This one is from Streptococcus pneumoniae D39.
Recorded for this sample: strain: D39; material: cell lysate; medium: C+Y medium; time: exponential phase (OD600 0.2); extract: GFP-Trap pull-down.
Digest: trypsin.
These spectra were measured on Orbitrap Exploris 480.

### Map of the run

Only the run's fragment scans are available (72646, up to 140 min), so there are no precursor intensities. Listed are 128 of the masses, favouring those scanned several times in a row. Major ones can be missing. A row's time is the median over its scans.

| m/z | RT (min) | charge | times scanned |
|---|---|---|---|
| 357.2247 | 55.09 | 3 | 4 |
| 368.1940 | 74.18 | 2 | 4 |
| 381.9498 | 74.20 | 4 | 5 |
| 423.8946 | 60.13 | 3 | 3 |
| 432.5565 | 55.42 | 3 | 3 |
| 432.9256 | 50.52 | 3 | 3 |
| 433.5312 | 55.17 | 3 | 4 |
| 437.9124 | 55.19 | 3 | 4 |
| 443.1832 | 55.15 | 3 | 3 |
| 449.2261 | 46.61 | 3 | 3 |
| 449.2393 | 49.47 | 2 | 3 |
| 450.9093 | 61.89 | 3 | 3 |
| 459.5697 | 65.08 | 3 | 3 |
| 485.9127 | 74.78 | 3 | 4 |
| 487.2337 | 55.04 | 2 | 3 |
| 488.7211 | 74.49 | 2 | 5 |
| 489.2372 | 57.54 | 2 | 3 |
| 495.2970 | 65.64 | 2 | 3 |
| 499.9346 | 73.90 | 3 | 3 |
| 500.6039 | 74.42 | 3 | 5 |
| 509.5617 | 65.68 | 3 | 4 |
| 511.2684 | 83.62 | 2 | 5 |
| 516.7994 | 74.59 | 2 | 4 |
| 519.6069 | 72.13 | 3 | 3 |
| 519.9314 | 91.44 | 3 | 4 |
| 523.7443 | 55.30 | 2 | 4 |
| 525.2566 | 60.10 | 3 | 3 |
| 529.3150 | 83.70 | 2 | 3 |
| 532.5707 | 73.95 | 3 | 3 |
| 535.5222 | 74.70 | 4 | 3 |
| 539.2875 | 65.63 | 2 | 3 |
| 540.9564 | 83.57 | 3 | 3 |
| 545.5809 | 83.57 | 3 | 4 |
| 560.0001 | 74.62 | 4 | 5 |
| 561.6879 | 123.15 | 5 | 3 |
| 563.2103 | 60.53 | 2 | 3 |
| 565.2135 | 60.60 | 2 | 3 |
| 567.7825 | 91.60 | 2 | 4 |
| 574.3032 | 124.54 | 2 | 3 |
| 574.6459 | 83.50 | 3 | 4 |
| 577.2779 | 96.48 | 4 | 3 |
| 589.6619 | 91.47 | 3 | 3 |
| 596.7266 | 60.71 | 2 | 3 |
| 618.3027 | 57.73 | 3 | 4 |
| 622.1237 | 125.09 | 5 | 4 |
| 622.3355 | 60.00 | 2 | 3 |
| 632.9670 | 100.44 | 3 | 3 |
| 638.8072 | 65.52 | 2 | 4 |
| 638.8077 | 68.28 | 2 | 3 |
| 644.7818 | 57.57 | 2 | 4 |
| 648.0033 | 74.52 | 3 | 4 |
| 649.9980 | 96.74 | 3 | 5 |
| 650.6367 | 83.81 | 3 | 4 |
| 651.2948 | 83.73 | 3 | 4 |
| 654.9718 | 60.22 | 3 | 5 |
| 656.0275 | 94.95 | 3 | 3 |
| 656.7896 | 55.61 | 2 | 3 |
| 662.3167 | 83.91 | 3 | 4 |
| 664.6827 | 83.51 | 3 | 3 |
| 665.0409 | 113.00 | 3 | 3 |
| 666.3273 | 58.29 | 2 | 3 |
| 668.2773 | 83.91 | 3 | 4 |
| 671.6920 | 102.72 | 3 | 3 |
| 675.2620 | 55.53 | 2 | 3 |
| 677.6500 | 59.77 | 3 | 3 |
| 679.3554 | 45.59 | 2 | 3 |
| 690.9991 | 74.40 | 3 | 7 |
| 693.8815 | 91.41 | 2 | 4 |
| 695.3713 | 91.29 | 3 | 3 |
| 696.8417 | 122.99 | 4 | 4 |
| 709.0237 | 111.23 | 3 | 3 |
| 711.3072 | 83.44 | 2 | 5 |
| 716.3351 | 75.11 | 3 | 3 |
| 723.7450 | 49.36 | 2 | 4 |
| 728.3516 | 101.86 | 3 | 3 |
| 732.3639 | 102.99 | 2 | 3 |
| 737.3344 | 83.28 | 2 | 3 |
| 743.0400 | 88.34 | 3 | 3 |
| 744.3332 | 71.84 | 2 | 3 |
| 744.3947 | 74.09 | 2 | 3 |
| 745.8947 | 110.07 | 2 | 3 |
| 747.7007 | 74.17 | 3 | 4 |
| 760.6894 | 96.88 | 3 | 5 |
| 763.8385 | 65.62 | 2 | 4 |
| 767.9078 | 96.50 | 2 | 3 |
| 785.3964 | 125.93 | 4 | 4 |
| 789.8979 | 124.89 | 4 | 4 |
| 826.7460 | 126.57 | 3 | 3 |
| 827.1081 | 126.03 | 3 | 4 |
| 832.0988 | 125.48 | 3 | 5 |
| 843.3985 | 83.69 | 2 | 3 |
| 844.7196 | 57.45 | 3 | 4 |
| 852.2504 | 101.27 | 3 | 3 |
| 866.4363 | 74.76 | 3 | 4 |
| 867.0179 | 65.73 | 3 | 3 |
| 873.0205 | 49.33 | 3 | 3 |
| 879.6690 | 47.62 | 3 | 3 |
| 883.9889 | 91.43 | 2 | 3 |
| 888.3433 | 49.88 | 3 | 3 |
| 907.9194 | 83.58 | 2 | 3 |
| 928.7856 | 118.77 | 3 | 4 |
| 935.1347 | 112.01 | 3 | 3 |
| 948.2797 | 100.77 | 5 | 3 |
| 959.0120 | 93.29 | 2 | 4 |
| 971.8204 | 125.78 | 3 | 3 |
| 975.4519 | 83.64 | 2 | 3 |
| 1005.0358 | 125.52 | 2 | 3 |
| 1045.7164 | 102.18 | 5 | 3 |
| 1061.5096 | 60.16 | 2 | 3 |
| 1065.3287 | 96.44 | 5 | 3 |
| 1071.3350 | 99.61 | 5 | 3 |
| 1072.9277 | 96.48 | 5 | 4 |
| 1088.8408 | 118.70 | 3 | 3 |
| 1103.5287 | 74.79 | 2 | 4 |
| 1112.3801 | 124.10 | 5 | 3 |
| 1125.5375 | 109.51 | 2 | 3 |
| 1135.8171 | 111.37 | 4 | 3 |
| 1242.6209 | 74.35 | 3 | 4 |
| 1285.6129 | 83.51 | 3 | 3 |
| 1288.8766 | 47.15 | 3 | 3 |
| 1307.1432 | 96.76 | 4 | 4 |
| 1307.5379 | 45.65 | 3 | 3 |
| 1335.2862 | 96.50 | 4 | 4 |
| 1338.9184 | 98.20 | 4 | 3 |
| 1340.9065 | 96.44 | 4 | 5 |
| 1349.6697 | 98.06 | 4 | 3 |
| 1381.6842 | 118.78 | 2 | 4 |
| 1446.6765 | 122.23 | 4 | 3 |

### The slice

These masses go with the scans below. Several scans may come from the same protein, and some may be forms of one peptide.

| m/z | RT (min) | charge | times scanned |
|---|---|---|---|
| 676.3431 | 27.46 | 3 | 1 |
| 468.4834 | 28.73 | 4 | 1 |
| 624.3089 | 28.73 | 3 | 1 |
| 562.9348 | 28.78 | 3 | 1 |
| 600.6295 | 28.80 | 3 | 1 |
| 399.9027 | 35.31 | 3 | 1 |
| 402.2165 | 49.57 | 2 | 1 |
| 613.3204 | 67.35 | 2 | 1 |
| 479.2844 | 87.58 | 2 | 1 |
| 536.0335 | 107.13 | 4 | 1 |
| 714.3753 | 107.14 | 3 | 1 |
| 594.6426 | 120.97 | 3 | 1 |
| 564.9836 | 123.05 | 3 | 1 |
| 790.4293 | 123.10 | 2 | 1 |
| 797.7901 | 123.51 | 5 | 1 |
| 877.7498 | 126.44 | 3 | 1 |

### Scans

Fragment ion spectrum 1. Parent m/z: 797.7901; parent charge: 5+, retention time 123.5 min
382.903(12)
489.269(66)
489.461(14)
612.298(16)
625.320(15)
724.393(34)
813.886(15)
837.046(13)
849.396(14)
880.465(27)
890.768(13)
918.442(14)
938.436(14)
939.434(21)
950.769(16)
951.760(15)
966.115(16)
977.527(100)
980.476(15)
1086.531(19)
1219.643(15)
Likeliest peptide: KQLSEEELEHFVSSMTHFGYEKEELPGVVSDYIK (confidence 90%)
Protein: Transcriptional regulator, GntR family protein (SPD_1524, A0A0H2ZQS8)
Interpreted peaks:
  489.269 y9^2
  612.298 b10^2
  625.320 y5
  724.393 y6
  813.886 b14-NH3^2
  837.046 b21^3
  880.465 y8
  938.436 b16^2
  977.527 y9
  1086.531 b9
  1219.643 y11

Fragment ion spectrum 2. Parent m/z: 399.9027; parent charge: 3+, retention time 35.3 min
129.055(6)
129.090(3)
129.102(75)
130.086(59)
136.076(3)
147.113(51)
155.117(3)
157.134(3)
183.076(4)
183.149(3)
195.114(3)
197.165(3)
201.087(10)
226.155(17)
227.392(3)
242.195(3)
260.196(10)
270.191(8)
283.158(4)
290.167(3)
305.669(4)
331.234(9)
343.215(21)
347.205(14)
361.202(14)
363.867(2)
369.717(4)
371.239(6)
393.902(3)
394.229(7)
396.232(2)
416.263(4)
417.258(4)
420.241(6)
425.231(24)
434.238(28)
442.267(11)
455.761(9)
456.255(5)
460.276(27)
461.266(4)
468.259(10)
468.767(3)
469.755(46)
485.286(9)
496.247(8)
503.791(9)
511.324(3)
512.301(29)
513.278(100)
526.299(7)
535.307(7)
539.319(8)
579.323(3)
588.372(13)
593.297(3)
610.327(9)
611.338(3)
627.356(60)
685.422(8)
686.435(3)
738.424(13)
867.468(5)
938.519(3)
Likeliest peptide: RIENPKEALK (confidence 99%)
Protein: Small ribosomal subunit protein bS1 (rpsA, Q8CWR9)
Interpreted peaks:
  129.102 y1-H2O
  130.086 y1-NH3
  147.113 y1
  183.076 internal-EA-H2O
  201.087 internal-EA
  226.155 internal-PK
  242.195 a2
  260.196 y2
  270.191 b2
  305.669 b5^2
  331.234 y3
  343.215 y6^2
  361.202 b6-NH3^2
  369.717 b6^2
  371.239 a3
  393.902 parent-H2O^3
  394.229 parent-NH3^3
  425.231 b7-H2O^2
  434.238 b7^2
  442.267 y4-H2O
  460.276 y4
  469.755 b8^2
  485.286 a4
  496.247 b4-NH3
  513.278 b4
  526.299 b9^2
  539.319 internal-PKEAL
  588.372 y5
  593.297 b5-NH3
  610.327 b5
  685.422 y6
  738.424 b6
  867.468 b7

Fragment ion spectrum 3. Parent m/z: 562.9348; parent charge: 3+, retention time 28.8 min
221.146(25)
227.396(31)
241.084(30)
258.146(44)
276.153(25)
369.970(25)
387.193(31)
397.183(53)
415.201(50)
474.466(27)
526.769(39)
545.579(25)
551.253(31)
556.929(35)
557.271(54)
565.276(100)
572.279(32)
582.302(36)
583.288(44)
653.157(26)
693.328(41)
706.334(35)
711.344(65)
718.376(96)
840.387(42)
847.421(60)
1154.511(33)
Likeliest peptide: EERPAQEEGQKEEK (confidence 99%)
Protein: Small ribosomal subunit protein bS1 (rpsA, Q8CWR9)
Interpreted peaks:
  241.084 b2-H2O
  258.146 y2-H2O
  276.153 y2
  387.193 a3
  397.183 b3-H2O
  415.201 b3
  556.929 parent-H2O^3
  557.271 parent-NH3^3
  565.276 b5-H2O
  583.288 b5
  693.328 b6-H2O
  706.334 b12^2
  711.344 b6
  718.376 y6
  840.387 b7
  847.421 y7
  1154.511 b10

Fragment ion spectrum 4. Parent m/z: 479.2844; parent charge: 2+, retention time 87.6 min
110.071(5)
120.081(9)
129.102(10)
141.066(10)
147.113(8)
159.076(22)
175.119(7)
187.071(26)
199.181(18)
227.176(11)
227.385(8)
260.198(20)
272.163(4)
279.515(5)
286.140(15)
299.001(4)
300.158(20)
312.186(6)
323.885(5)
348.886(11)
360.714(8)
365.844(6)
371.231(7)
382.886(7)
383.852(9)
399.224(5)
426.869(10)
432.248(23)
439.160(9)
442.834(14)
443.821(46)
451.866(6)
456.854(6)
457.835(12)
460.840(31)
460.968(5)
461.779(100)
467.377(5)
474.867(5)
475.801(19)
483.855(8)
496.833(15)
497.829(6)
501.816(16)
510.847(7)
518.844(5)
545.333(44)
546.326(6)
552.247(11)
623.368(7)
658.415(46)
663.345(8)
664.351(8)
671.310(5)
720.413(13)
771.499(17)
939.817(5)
Likeliest peptide: GEIIIGDLK (confidence 99%)
Protein: tRNA uridine 5-carboxymethylaminomethyl modification enzyme MnmG (mnmG, Q04MU9)
Interpreted peaks:
  129.102 y1-H2O
  147.113 y1
  159.076 a2
  187.071 b2
  260.198 y2
  272.163 a3
  286.140 internal-IGD
  300.158 b3
  399.224 internal-IIGD
  432.248 y4
  545.333 y5
  658.415 y6
  771.499 y7

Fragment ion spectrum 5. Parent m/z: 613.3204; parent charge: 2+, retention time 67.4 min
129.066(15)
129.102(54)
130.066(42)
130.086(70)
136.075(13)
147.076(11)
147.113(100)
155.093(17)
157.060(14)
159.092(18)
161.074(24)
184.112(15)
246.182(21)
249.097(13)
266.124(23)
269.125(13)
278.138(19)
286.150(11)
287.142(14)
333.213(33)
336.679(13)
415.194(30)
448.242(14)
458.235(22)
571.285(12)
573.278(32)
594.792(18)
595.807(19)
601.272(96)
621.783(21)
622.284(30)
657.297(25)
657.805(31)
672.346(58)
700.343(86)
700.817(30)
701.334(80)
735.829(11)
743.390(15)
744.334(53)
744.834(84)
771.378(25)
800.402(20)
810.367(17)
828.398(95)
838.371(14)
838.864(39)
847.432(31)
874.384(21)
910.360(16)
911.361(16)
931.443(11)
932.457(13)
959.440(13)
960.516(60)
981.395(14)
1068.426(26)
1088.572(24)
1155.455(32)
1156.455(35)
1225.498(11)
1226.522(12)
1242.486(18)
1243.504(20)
Likeliest peptide: HQLFLEPEGR (confidence 90%)
Protein: tRNA uridine 5-carboxymethylaminomethyl modification enzyme MnmG (mnmG, Q04MU9)
Interpreted peaks:
  249.097 b2-NH3
  266.124 b2
  458.235 y4
  847.432 y7
  960.516 y8
  1088.572 y9

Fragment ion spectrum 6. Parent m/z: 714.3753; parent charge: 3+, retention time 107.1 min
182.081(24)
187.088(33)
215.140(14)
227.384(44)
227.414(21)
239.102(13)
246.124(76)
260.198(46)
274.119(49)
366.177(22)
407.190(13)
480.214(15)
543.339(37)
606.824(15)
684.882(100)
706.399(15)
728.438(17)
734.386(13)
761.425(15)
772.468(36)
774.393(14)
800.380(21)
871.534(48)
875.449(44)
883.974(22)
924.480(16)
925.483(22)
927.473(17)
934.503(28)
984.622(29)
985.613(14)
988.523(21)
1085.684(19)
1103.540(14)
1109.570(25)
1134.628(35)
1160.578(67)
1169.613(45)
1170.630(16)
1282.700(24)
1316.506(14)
Likeliest peptide: SWTFDNKKPIYLQIMEK (confidence 90%)
Protein: Transcriptional regulator, GntR family protein (SPD_1524, A0A0H2ZQS8)
Interpreted peaks:
  246.124 a2
  274.119 b2
  407.190 y3
  728.438 internal-PIYLQI
  761.425 y6
  875.449 y14-NH3^2
  883.974 y14^2
  924.480 y7
  925.483 y15-H2O^2
  934.503 y15^2
  1134.628 y9

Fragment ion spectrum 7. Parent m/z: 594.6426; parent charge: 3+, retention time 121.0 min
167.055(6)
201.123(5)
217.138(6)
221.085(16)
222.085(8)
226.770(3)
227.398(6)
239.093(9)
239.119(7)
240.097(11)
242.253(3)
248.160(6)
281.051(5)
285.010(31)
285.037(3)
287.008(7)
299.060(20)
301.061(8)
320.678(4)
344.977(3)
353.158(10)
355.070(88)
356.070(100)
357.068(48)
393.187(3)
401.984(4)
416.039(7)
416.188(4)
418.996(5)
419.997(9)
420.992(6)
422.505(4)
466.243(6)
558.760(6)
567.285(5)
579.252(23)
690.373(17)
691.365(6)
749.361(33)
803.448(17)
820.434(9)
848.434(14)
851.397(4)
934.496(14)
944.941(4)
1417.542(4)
Likeliest peptide: RSDGYIGVMIDDLVTK (confidence 90%)
Protein: tRNA uridine 5-carboxymethylaminomethyl modification enzyme MnmG (mnmG, Q04MU9)
Interpreted peaks:
  248.160 y2
  416.188 b4
  579.252 b5
  690.373 y6
  749.361 b7
  803.448 y7
  820.434 a8
  848.434 b8
  934.496 y8

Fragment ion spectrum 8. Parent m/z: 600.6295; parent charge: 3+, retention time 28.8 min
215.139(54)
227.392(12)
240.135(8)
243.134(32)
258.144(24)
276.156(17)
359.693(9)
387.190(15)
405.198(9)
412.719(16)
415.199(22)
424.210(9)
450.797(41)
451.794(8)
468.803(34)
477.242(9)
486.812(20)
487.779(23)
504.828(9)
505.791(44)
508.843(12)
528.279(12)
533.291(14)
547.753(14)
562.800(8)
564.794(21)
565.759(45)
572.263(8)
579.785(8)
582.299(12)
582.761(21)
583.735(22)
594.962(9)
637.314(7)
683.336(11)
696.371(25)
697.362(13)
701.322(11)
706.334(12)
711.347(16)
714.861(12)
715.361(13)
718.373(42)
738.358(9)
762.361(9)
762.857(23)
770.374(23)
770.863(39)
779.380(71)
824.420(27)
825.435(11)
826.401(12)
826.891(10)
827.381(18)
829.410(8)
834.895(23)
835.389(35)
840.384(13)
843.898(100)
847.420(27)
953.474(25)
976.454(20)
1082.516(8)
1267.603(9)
Against scan 3, this peptide measures about 113.08 Da heavier. Shared peaks include scan 3's y2, y6 and y7. Moved by the same mass: that scan's b3 to 528.279 (b4 here), b5 to 696.371 (b6 here), b6 to 824.420 (b7 here), b7 to 953.474 (b8 here), b10 to 1267.603 (b11 here).
Likeliest peptide: LEERPAQEEGQKEEK (confidence 99%)
Protein: Small ribosomal subunit protein bS1 (rpsA, Q8CWR9)
Interpreted peaks:
  215.139 a2
  243.134 b2
  258.144 y2-H2O
  276.156 y2
  359.693 y6^2
  387.190 y3-H2O
  405.198 y3
  412.719 b7^2
  415.199 y7-H2O^2
  424.210 y7^2
  477.242 b8^2
  528.279 b4
  533.291 y4
  594.962 parent-NH3^3
  696.371 b6
  706.334 y12-NH3^2
  714.861 y12^2
  715.361 y12^2 iso1
  718.373 y6
  762.857 b13^2
  770.374 y13-H2O^2
  770.863 y13-NH3^2
  779.380 y13^2
  824.420 b7
  827.381 b14^2
  829.410 y7-H2O
  834.895 y14-H2O^2
  835.389 y14-NH3^2
  843.898 y14^2
  847.420 y7
  953.474 b8
  976.454 y8
  1082.516 b9
  1267.603 b11

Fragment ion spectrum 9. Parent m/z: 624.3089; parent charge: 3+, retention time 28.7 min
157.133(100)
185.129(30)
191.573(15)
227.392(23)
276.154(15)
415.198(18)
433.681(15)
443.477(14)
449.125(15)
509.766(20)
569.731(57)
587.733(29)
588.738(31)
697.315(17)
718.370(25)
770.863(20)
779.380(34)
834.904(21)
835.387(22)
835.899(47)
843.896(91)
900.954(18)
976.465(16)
Against scan 8, the neutral mass is about 71.04 Da heavier. Recurring here: scan 8's y2, y6, y8, y13^2 and y14^2.
Likeliest peptide: ALEERPAQEEGQKEEK (confidence 90%)
Protein: Small ribosomal subunit protein bS1 (rpsA, Q8CWR9)
Interpreted peaks:
  157.133 a2
  185.129 b2
  276.154 y2
  415.198 y7-H2O^2
  718.370 y6
  770.863 y13-NH3^2
  779.380 y13^2
  834.904 y14-H2O^2
  835.387 y14-NH3^2
  843.896 y14^2
  976.465 y8

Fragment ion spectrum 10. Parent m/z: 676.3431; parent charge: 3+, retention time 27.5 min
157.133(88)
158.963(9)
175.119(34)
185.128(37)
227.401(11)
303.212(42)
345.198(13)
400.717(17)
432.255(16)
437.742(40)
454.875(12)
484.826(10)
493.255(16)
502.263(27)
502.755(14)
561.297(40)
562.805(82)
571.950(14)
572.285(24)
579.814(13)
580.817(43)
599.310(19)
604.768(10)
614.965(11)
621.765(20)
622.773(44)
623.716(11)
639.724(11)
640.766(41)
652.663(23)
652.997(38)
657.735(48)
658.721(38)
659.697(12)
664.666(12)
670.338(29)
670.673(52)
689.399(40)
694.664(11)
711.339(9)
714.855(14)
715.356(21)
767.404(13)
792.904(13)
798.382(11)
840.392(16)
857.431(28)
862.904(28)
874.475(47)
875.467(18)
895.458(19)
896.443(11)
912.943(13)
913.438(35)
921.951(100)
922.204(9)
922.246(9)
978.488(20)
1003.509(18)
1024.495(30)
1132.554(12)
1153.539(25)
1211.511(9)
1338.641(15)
Against scan 9, this peptide measures about 156.10 Da heavier. Shared peaks include that scan's b2. Moved by the same mass, divided by the ion's charge: scan 9's y2 to 432.255 (y3 here), y6 to 874.475 (y7 here), y8 to 1132.554 (y9 here), y13^2 to 857.431 (y14^2 here), y14^2 to 921.951 (y15^2 here).
Likeliest peptide: ALEERPAQEEGQKEEKR (confidence 99%)
Protein: Small ribosomal subunit protein bS1 (rpsA, Q8CWR9)
Interpreted peaks:
  157.133 a2
  175.119 y1
  185.128 b2
  303.212 y2
  345.198 y5^2
  400.717 y6-NH3^2
  432.255 y3
  437.742 y7^2
  493.255 y8-H2O^2
  502.263 y8^2
  561.297 y4
  571.950 y14^3
  572.285 y14^3 iso1
  599.310 b5
  614.965 y15^3
  652.663 y16^3
  652.997 y16^3 iso1
  670.338 parent-H2O^3
  670.673 parent-NH3^3
  689.399 y5
  714.855 y12^2
  715.356 y12^2 iso1
  767.404 b7
  792.904 y13^2
  798.382 b14^2
  857.431 y14^2
  862.904 b15^2
  874.475 y7
  895.458 b8
  912.943 y15-H2O^2
  913.438 y15-NH3^2
  921.951 y15^2
  978.488 y16^2
  1003.509 y8
  1024.495 b9
  1132.554 y9
  1153.539 b10
  1338.641 b12

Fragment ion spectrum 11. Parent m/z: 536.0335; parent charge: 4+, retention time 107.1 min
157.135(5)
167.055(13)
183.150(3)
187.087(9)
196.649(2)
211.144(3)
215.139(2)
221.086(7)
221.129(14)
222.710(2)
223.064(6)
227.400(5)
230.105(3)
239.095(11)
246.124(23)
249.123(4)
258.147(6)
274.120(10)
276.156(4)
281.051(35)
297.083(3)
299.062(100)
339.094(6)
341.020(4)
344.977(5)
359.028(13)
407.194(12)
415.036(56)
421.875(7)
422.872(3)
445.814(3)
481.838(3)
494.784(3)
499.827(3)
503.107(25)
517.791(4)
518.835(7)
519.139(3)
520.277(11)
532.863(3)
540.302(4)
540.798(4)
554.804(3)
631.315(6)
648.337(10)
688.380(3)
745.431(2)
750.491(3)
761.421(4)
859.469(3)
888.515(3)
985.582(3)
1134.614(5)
The same neutral mass as scan 6, at another charge and at about the same time. Recurring here: scan 6's b2, y3, y6 and y9.
Likeliest peptide: SWTFDNKKPIYLQIMEK (confidence 90%)
Protein: Transcriptional regulator, GntR family protein (SPD_1524, A0A0H2ZQS8)
Interpreted peaks:
  246.124 a2
  258.147 y2-H2O
  274.120 b2
  276.156 y2
  407.194 y3
  520.277 y4
  631.315 y5-NH3
  648.337 y5
  761.421 y6
  1134.614 y9

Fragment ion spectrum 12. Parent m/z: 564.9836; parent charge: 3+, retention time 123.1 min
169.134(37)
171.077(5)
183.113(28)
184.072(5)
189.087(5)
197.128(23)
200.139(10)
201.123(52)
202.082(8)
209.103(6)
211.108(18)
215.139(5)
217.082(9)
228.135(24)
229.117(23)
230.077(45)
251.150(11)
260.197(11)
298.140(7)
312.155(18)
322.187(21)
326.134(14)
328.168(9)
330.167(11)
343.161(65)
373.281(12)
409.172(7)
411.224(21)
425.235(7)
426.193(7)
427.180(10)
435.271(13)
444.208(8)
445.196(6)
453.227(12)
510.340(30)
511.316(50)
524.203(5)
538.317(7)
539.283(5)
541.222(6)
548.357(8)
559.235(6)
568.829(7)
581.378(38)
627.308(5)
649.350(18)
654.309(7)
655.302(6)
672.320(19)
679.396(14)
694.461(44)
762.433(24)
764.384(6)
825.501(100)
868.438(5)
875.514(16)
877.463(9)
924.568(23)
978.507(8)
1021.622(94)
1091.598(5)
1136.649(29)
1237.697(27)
Likeliest peptide: INDLTDPVMLAHLLK (confidence 99%)
Protein: Glyceraldehyde-3-phosphate dehydrogenase (gap, A0A0H2ZNS0)
Interpreted peaks:
  169.134 internal-PV-CO
  189.087 internal-TD-CO
  197.128 internal-PV
  200.139 a2
  201.123 internal-DL-CO
  202.082 internal-ND-CO
  209.103 internal-AH
  211.108 b2-NH3
  215.139 internal-LT
  217.082 internal-TD
  228.135 b2
  229.117 internal-DL
  230.077 internal-ND
  251.150 internal-HL
  260.197 y2
  312.155 internal-DPV
  322.187 internal-LAH
  326.134 b3-NH3
  328.168 internal-PVM
  330.167 internal-DLT
  343.161 b3
  373.281 y3
  435.271 internal-LAHL
  444.208 internal-NDLT
  445.196 internal-DLTD
  453.227 internal-MLAH
  510.340 y4
  511.316 y9^2
  539.283 b5-H2O
  568.829 y10^2
  581.378 y5
  649.350 internal-PVMLAH
  654.309 b6-H2O
  672.320 b6
  694.461 y6
  825.501 y7
  868.438 b8
  924.568 y8
  1021.622 y9
  1136.649 y10
  1237.697 y11

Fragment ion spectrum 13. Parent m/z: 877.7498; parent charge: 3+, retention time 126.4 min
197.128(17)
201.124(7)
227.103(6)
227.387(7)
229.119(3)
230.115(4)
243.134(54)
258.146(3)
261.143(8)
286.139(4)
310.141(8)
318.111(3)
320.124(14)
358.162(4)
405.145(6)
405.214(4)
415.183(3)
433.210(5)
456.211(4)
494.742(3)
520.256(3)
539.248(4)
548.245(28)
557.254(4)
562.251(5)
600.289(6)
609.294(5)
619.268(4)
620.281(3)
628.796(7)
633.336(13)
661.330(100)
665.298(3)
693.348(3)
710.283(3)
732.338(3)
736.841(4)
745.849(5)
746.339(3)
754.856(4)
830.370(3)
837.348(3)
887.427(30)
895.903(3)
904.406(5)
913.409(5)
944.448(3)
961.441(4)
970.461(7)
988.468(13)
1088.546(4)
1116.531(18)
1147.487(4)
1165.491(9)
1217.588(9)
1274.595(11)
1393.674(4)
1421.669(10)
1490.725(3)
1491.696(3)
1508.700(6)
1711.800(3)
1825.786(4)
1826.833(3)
Likeliest peptide: RDFELPETQTGFSMADLFGDIEL (confidence 99%)
Protein: Small ribosomal subunit protein bS1 (rpsA, Q8CWR9)
Interpreted peaks:
  201.124 internal-DL-CO
  227.103 internal-PE
  229.119 internal-DL
  230.115 internal-TQ
  243.134 y2-H2O
  261.143 y2
  286.139 internal-GDI
  318.111 internal-MAD
  320.124 internal-FGD
  358.162 internal-DIE
  405.145 internal-SMAD
  415.183 internal-GDIE
  433.210 internal-DLFG
  456.211 internal-PETQ
  494.742 b8^2
  548.245 b4
  557.254 internal-PETQT
  600.289 b10-H2O^2
  609.294 b10^2
  628.796 b11-H2O^2
  633.336 a5
  661.330 b5
  693.348 y6
  745.849 b13-H2O^2
  746.339 b13-NH3^2
  754.856 b13^2
  887.427 b7
  904.406 b16-H2O^2
  913.409 b16^2
  961.441 b17-NH3^2
  970.461 b8-H2O
  988.468 b8
  1116.531 b9
  1217.588 b10
  1274.595 b11
  1393.674 a12
  1421.669 b12
  1491.696 b13-NH3
  1508.700 b13
  1825.786 b16

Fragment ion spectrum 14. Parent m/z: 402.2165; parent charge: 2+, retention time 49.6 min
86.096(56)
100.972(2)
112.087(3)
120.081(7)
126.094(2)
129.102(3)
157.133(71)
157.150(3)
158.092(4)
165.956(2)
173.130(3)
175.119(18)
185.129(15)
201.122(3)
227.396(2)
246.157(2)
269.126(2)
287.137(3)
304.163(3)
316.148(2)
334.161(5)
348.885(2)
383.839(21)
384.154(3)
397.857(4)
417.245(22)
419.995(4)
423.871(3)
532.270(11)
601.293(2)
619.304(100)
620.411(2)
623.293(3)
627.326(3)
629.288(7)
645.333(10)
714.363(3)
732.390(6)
Likeliest peptide: ALSDLER (confidence 95%)
Protein: Transcriptional regulator, GntR family protein (SPD_1524, A0A0H2ZQS8)
Interpreted peaks:
  86.096 Imm-L/I
  112.087 Imm-R-NH3
  157.133 a2
  158.092 y1-NH3
  173.130 internal-LS-CO
  175.119 y1
  185.129 b2
  201.122 internal-LS
  287.137 y2-NH3
  304.163 y2
  417.245 y3
  532.270 y4
  601.293 y5-H2O
  619.304 y5
  732.390 y6

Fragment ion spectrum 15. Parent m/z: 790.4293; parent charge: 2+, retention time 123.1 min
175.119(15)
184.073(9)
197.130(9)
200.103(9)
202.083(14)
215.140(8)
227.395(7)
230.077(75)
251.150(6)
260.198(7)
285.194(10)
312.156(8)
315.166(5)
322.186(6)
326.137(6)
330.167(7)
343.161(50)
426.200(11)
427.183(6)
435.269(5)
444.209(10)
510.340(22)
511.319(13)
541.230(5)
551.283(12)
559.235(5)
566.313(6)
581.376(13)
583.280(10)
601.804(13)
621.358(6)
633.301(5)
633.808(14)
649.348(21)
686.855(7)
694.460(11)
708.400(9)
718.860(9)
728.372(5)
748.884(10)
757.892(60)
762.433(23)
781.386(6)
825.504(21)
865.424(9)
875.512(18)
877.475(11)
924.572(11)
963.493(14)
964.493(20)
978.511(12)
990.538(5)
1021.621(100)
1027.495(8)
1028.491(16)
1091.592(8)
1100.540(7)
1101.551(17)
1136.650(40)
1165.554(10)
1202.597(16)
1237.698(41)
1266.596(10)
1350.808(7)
Relative to scan 12, this peptide measures about 113.08 Da lighter. The peaks in common include that scan's y5, y6, y7, y8, y9, y9^2, y10 and y11. Moved by the same mass: that scan's b3 to 230.077 (b2 here), b6 to 559.235 (b5 here).
Likeliest peptide: NDLTDPVMLAHLLK (confidence 99%)
Protein: Glyceraldehyde-3-phosphate dehydrogenase (gap, A0A0H2ZNS0)
Interpreted peaks:
  197.130 internal-PV
  202.083 a2
  215.140 internal-LT
  230.077 b2
  251.150 internal-HL
  260.198 y2
  312.156 internal-DPV
  315.166 a3
  322.186 internal-LAH
  326.137 b3-NH3
  330.167 internal-DLT
  343.161 b3
  426.200 b4-H2O
  427.183 b4-NH3
  435.269 internal-LAHL
  444.209 b4
  510.340 y4
  511.319 y9^2
  541.230 b5-H2O
  559.235 b5
  581.376 y5
  649.348 internal-PVMLAH
  694.460 y6
  825.504 y7
  924.572 y8
  1021.621 y9
  1136.650 y10
  1237.698 y11

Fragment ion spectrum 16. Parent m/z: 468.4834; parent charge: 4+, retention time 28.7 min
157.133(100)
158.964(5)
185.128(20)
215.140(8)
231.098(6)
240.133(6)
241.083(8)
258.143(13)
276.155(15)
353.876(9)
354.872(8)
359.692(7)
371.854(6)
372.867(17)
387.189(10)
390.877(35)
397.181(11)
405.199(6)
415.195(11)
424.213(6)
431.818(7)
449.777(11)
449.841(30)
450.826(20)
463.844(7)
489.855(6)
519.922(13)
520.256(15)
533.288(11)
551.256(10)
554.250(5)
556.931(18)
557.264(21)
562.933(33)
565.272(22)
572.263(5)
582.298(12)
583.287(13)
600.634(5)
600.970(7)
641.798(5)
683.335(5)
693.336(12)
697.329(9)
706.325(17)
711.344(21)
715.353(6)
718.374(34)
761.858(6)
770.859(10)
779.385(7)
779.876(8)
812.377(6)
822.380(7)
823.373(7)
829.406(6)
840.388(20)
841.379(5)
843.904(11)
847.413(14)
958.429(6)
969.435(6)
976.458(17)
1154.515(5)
Same neutral mass as scan 9, at another charge and at about the same time. Recurring here: that scan's b2, y2, y6, y8, y13^2 and y14^2.
Likeliest peptide: ALEERPAQEEGQKEEK (confidence 99%)
Protein: Small ribosomal subunit protein bS1 (rpsA, Q8CWR9)
Interpreted peaks:
  157.133 a2
  185.128 b2
  240.133 y6^3
  258.143 y2-H2O
  276.155 y2
  359.692 y6^2
  387.189 y3-H2O
  397.181 internal-EER-H2O
  405.199 y3
  415.195 internal-EER
  424.213 y7^2
  519.922 y13^3
  520.256 y13^3 iso1
  533.288 y4
  562.933 y14^3
  582.298 b5-NH3
  600.634 y15^3
  600.970 y15^3 iso1
  718.374 y6
  770.859 y13-NH3^2
  779.385 y13^2
  829.406 y7-H2O
  843.904 y14^2
  847.413 y7
  958.429 y8-H2O
  976.458 y8

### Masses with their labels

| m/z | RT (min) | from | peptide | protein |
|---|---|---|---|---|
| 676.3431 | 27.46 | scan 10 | ALEERPAQEEGQKEEKR | rpsA |
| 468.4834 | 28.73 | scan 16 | ALEERPAQEEGQKEEK | rpsA |
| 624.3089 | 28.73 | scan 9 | ALEERPAQEEGQKEEK | rpsA |
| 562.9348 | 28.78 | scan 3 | EERPAQEEGQKEEK | rpsA |
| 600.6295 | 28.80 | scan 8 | LEERPAQEEGQKEEK | rpsA |
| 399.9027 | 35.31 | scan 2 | RIENPKEALK | rpsA |
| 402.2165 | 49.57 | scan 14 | ALSDLER | Transcriptional regulator, GntR family protein (A0A0H2ZQS8) |
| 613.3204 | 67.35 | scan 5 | HQLFLEPEGR | mnmG |
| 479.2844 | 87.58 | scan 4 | GEIIIGDLK | mnmG |
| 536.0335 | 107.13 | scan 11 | SWTFDNKKPIYLQIMEK | Transcriptional regulator, GntR family protein (A0A0H2ZQS8) |
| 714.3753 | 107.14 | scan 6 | SWTFDNKKPIYLQIMEK | Transcriptional regulator, GntR family protein (A0A0H2ZQS8) |
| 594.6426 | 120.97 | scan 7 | RSDGYIGVMIDDLVTK | mnmG |
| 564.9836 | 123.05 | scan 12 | INDLTDPVMLAHLLK | gap |
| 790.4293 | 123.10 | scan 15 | NDLTDPVMLAHLLK | gap |
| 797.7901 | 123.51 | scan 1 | KQLSEEELEHFVSSMTHFGYEKEELPGVVSDYIK | Transcriptional regulator, GntR family protein (A0A0H2ZQS8) |
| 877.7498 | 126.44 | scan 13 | RDFELPETQTGFSMADLFGDIEL | rpsA |

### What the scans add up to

- Scans 1, 6, 11 and 14: 3 peptides of Transcriptional regulator, GntR family protein (SPD_1524, A0A0H2ZQS8). These scans cover residues 2-18, 54-60 and 86-119 of its 121 residues.
- Scans 2, 3, 8, 9, 10, 13 and 16: 6 peptides of Small ribosomal subunit protein bS1 (rpsA, Q8CWR9). These scans cover residues 315-324, 349-365 and 378-400 of its 400 residues.
- Scans 4, 5 and 7: 3 peptides of tRNA uridine 5-carboxymethylaminomethyl modification enzyme MnmG (mnmG, Q04MU9). These scans cover residues 163-171, 296-305 and 408-423 of its 637 residues.
- Scans 12 and 15: 2 peptides of Glyceraldehyde-3-phosphate dehydrogenase (gap, A0A0H2ZNS0). These scans cover residues 32-46 of its 335 residues.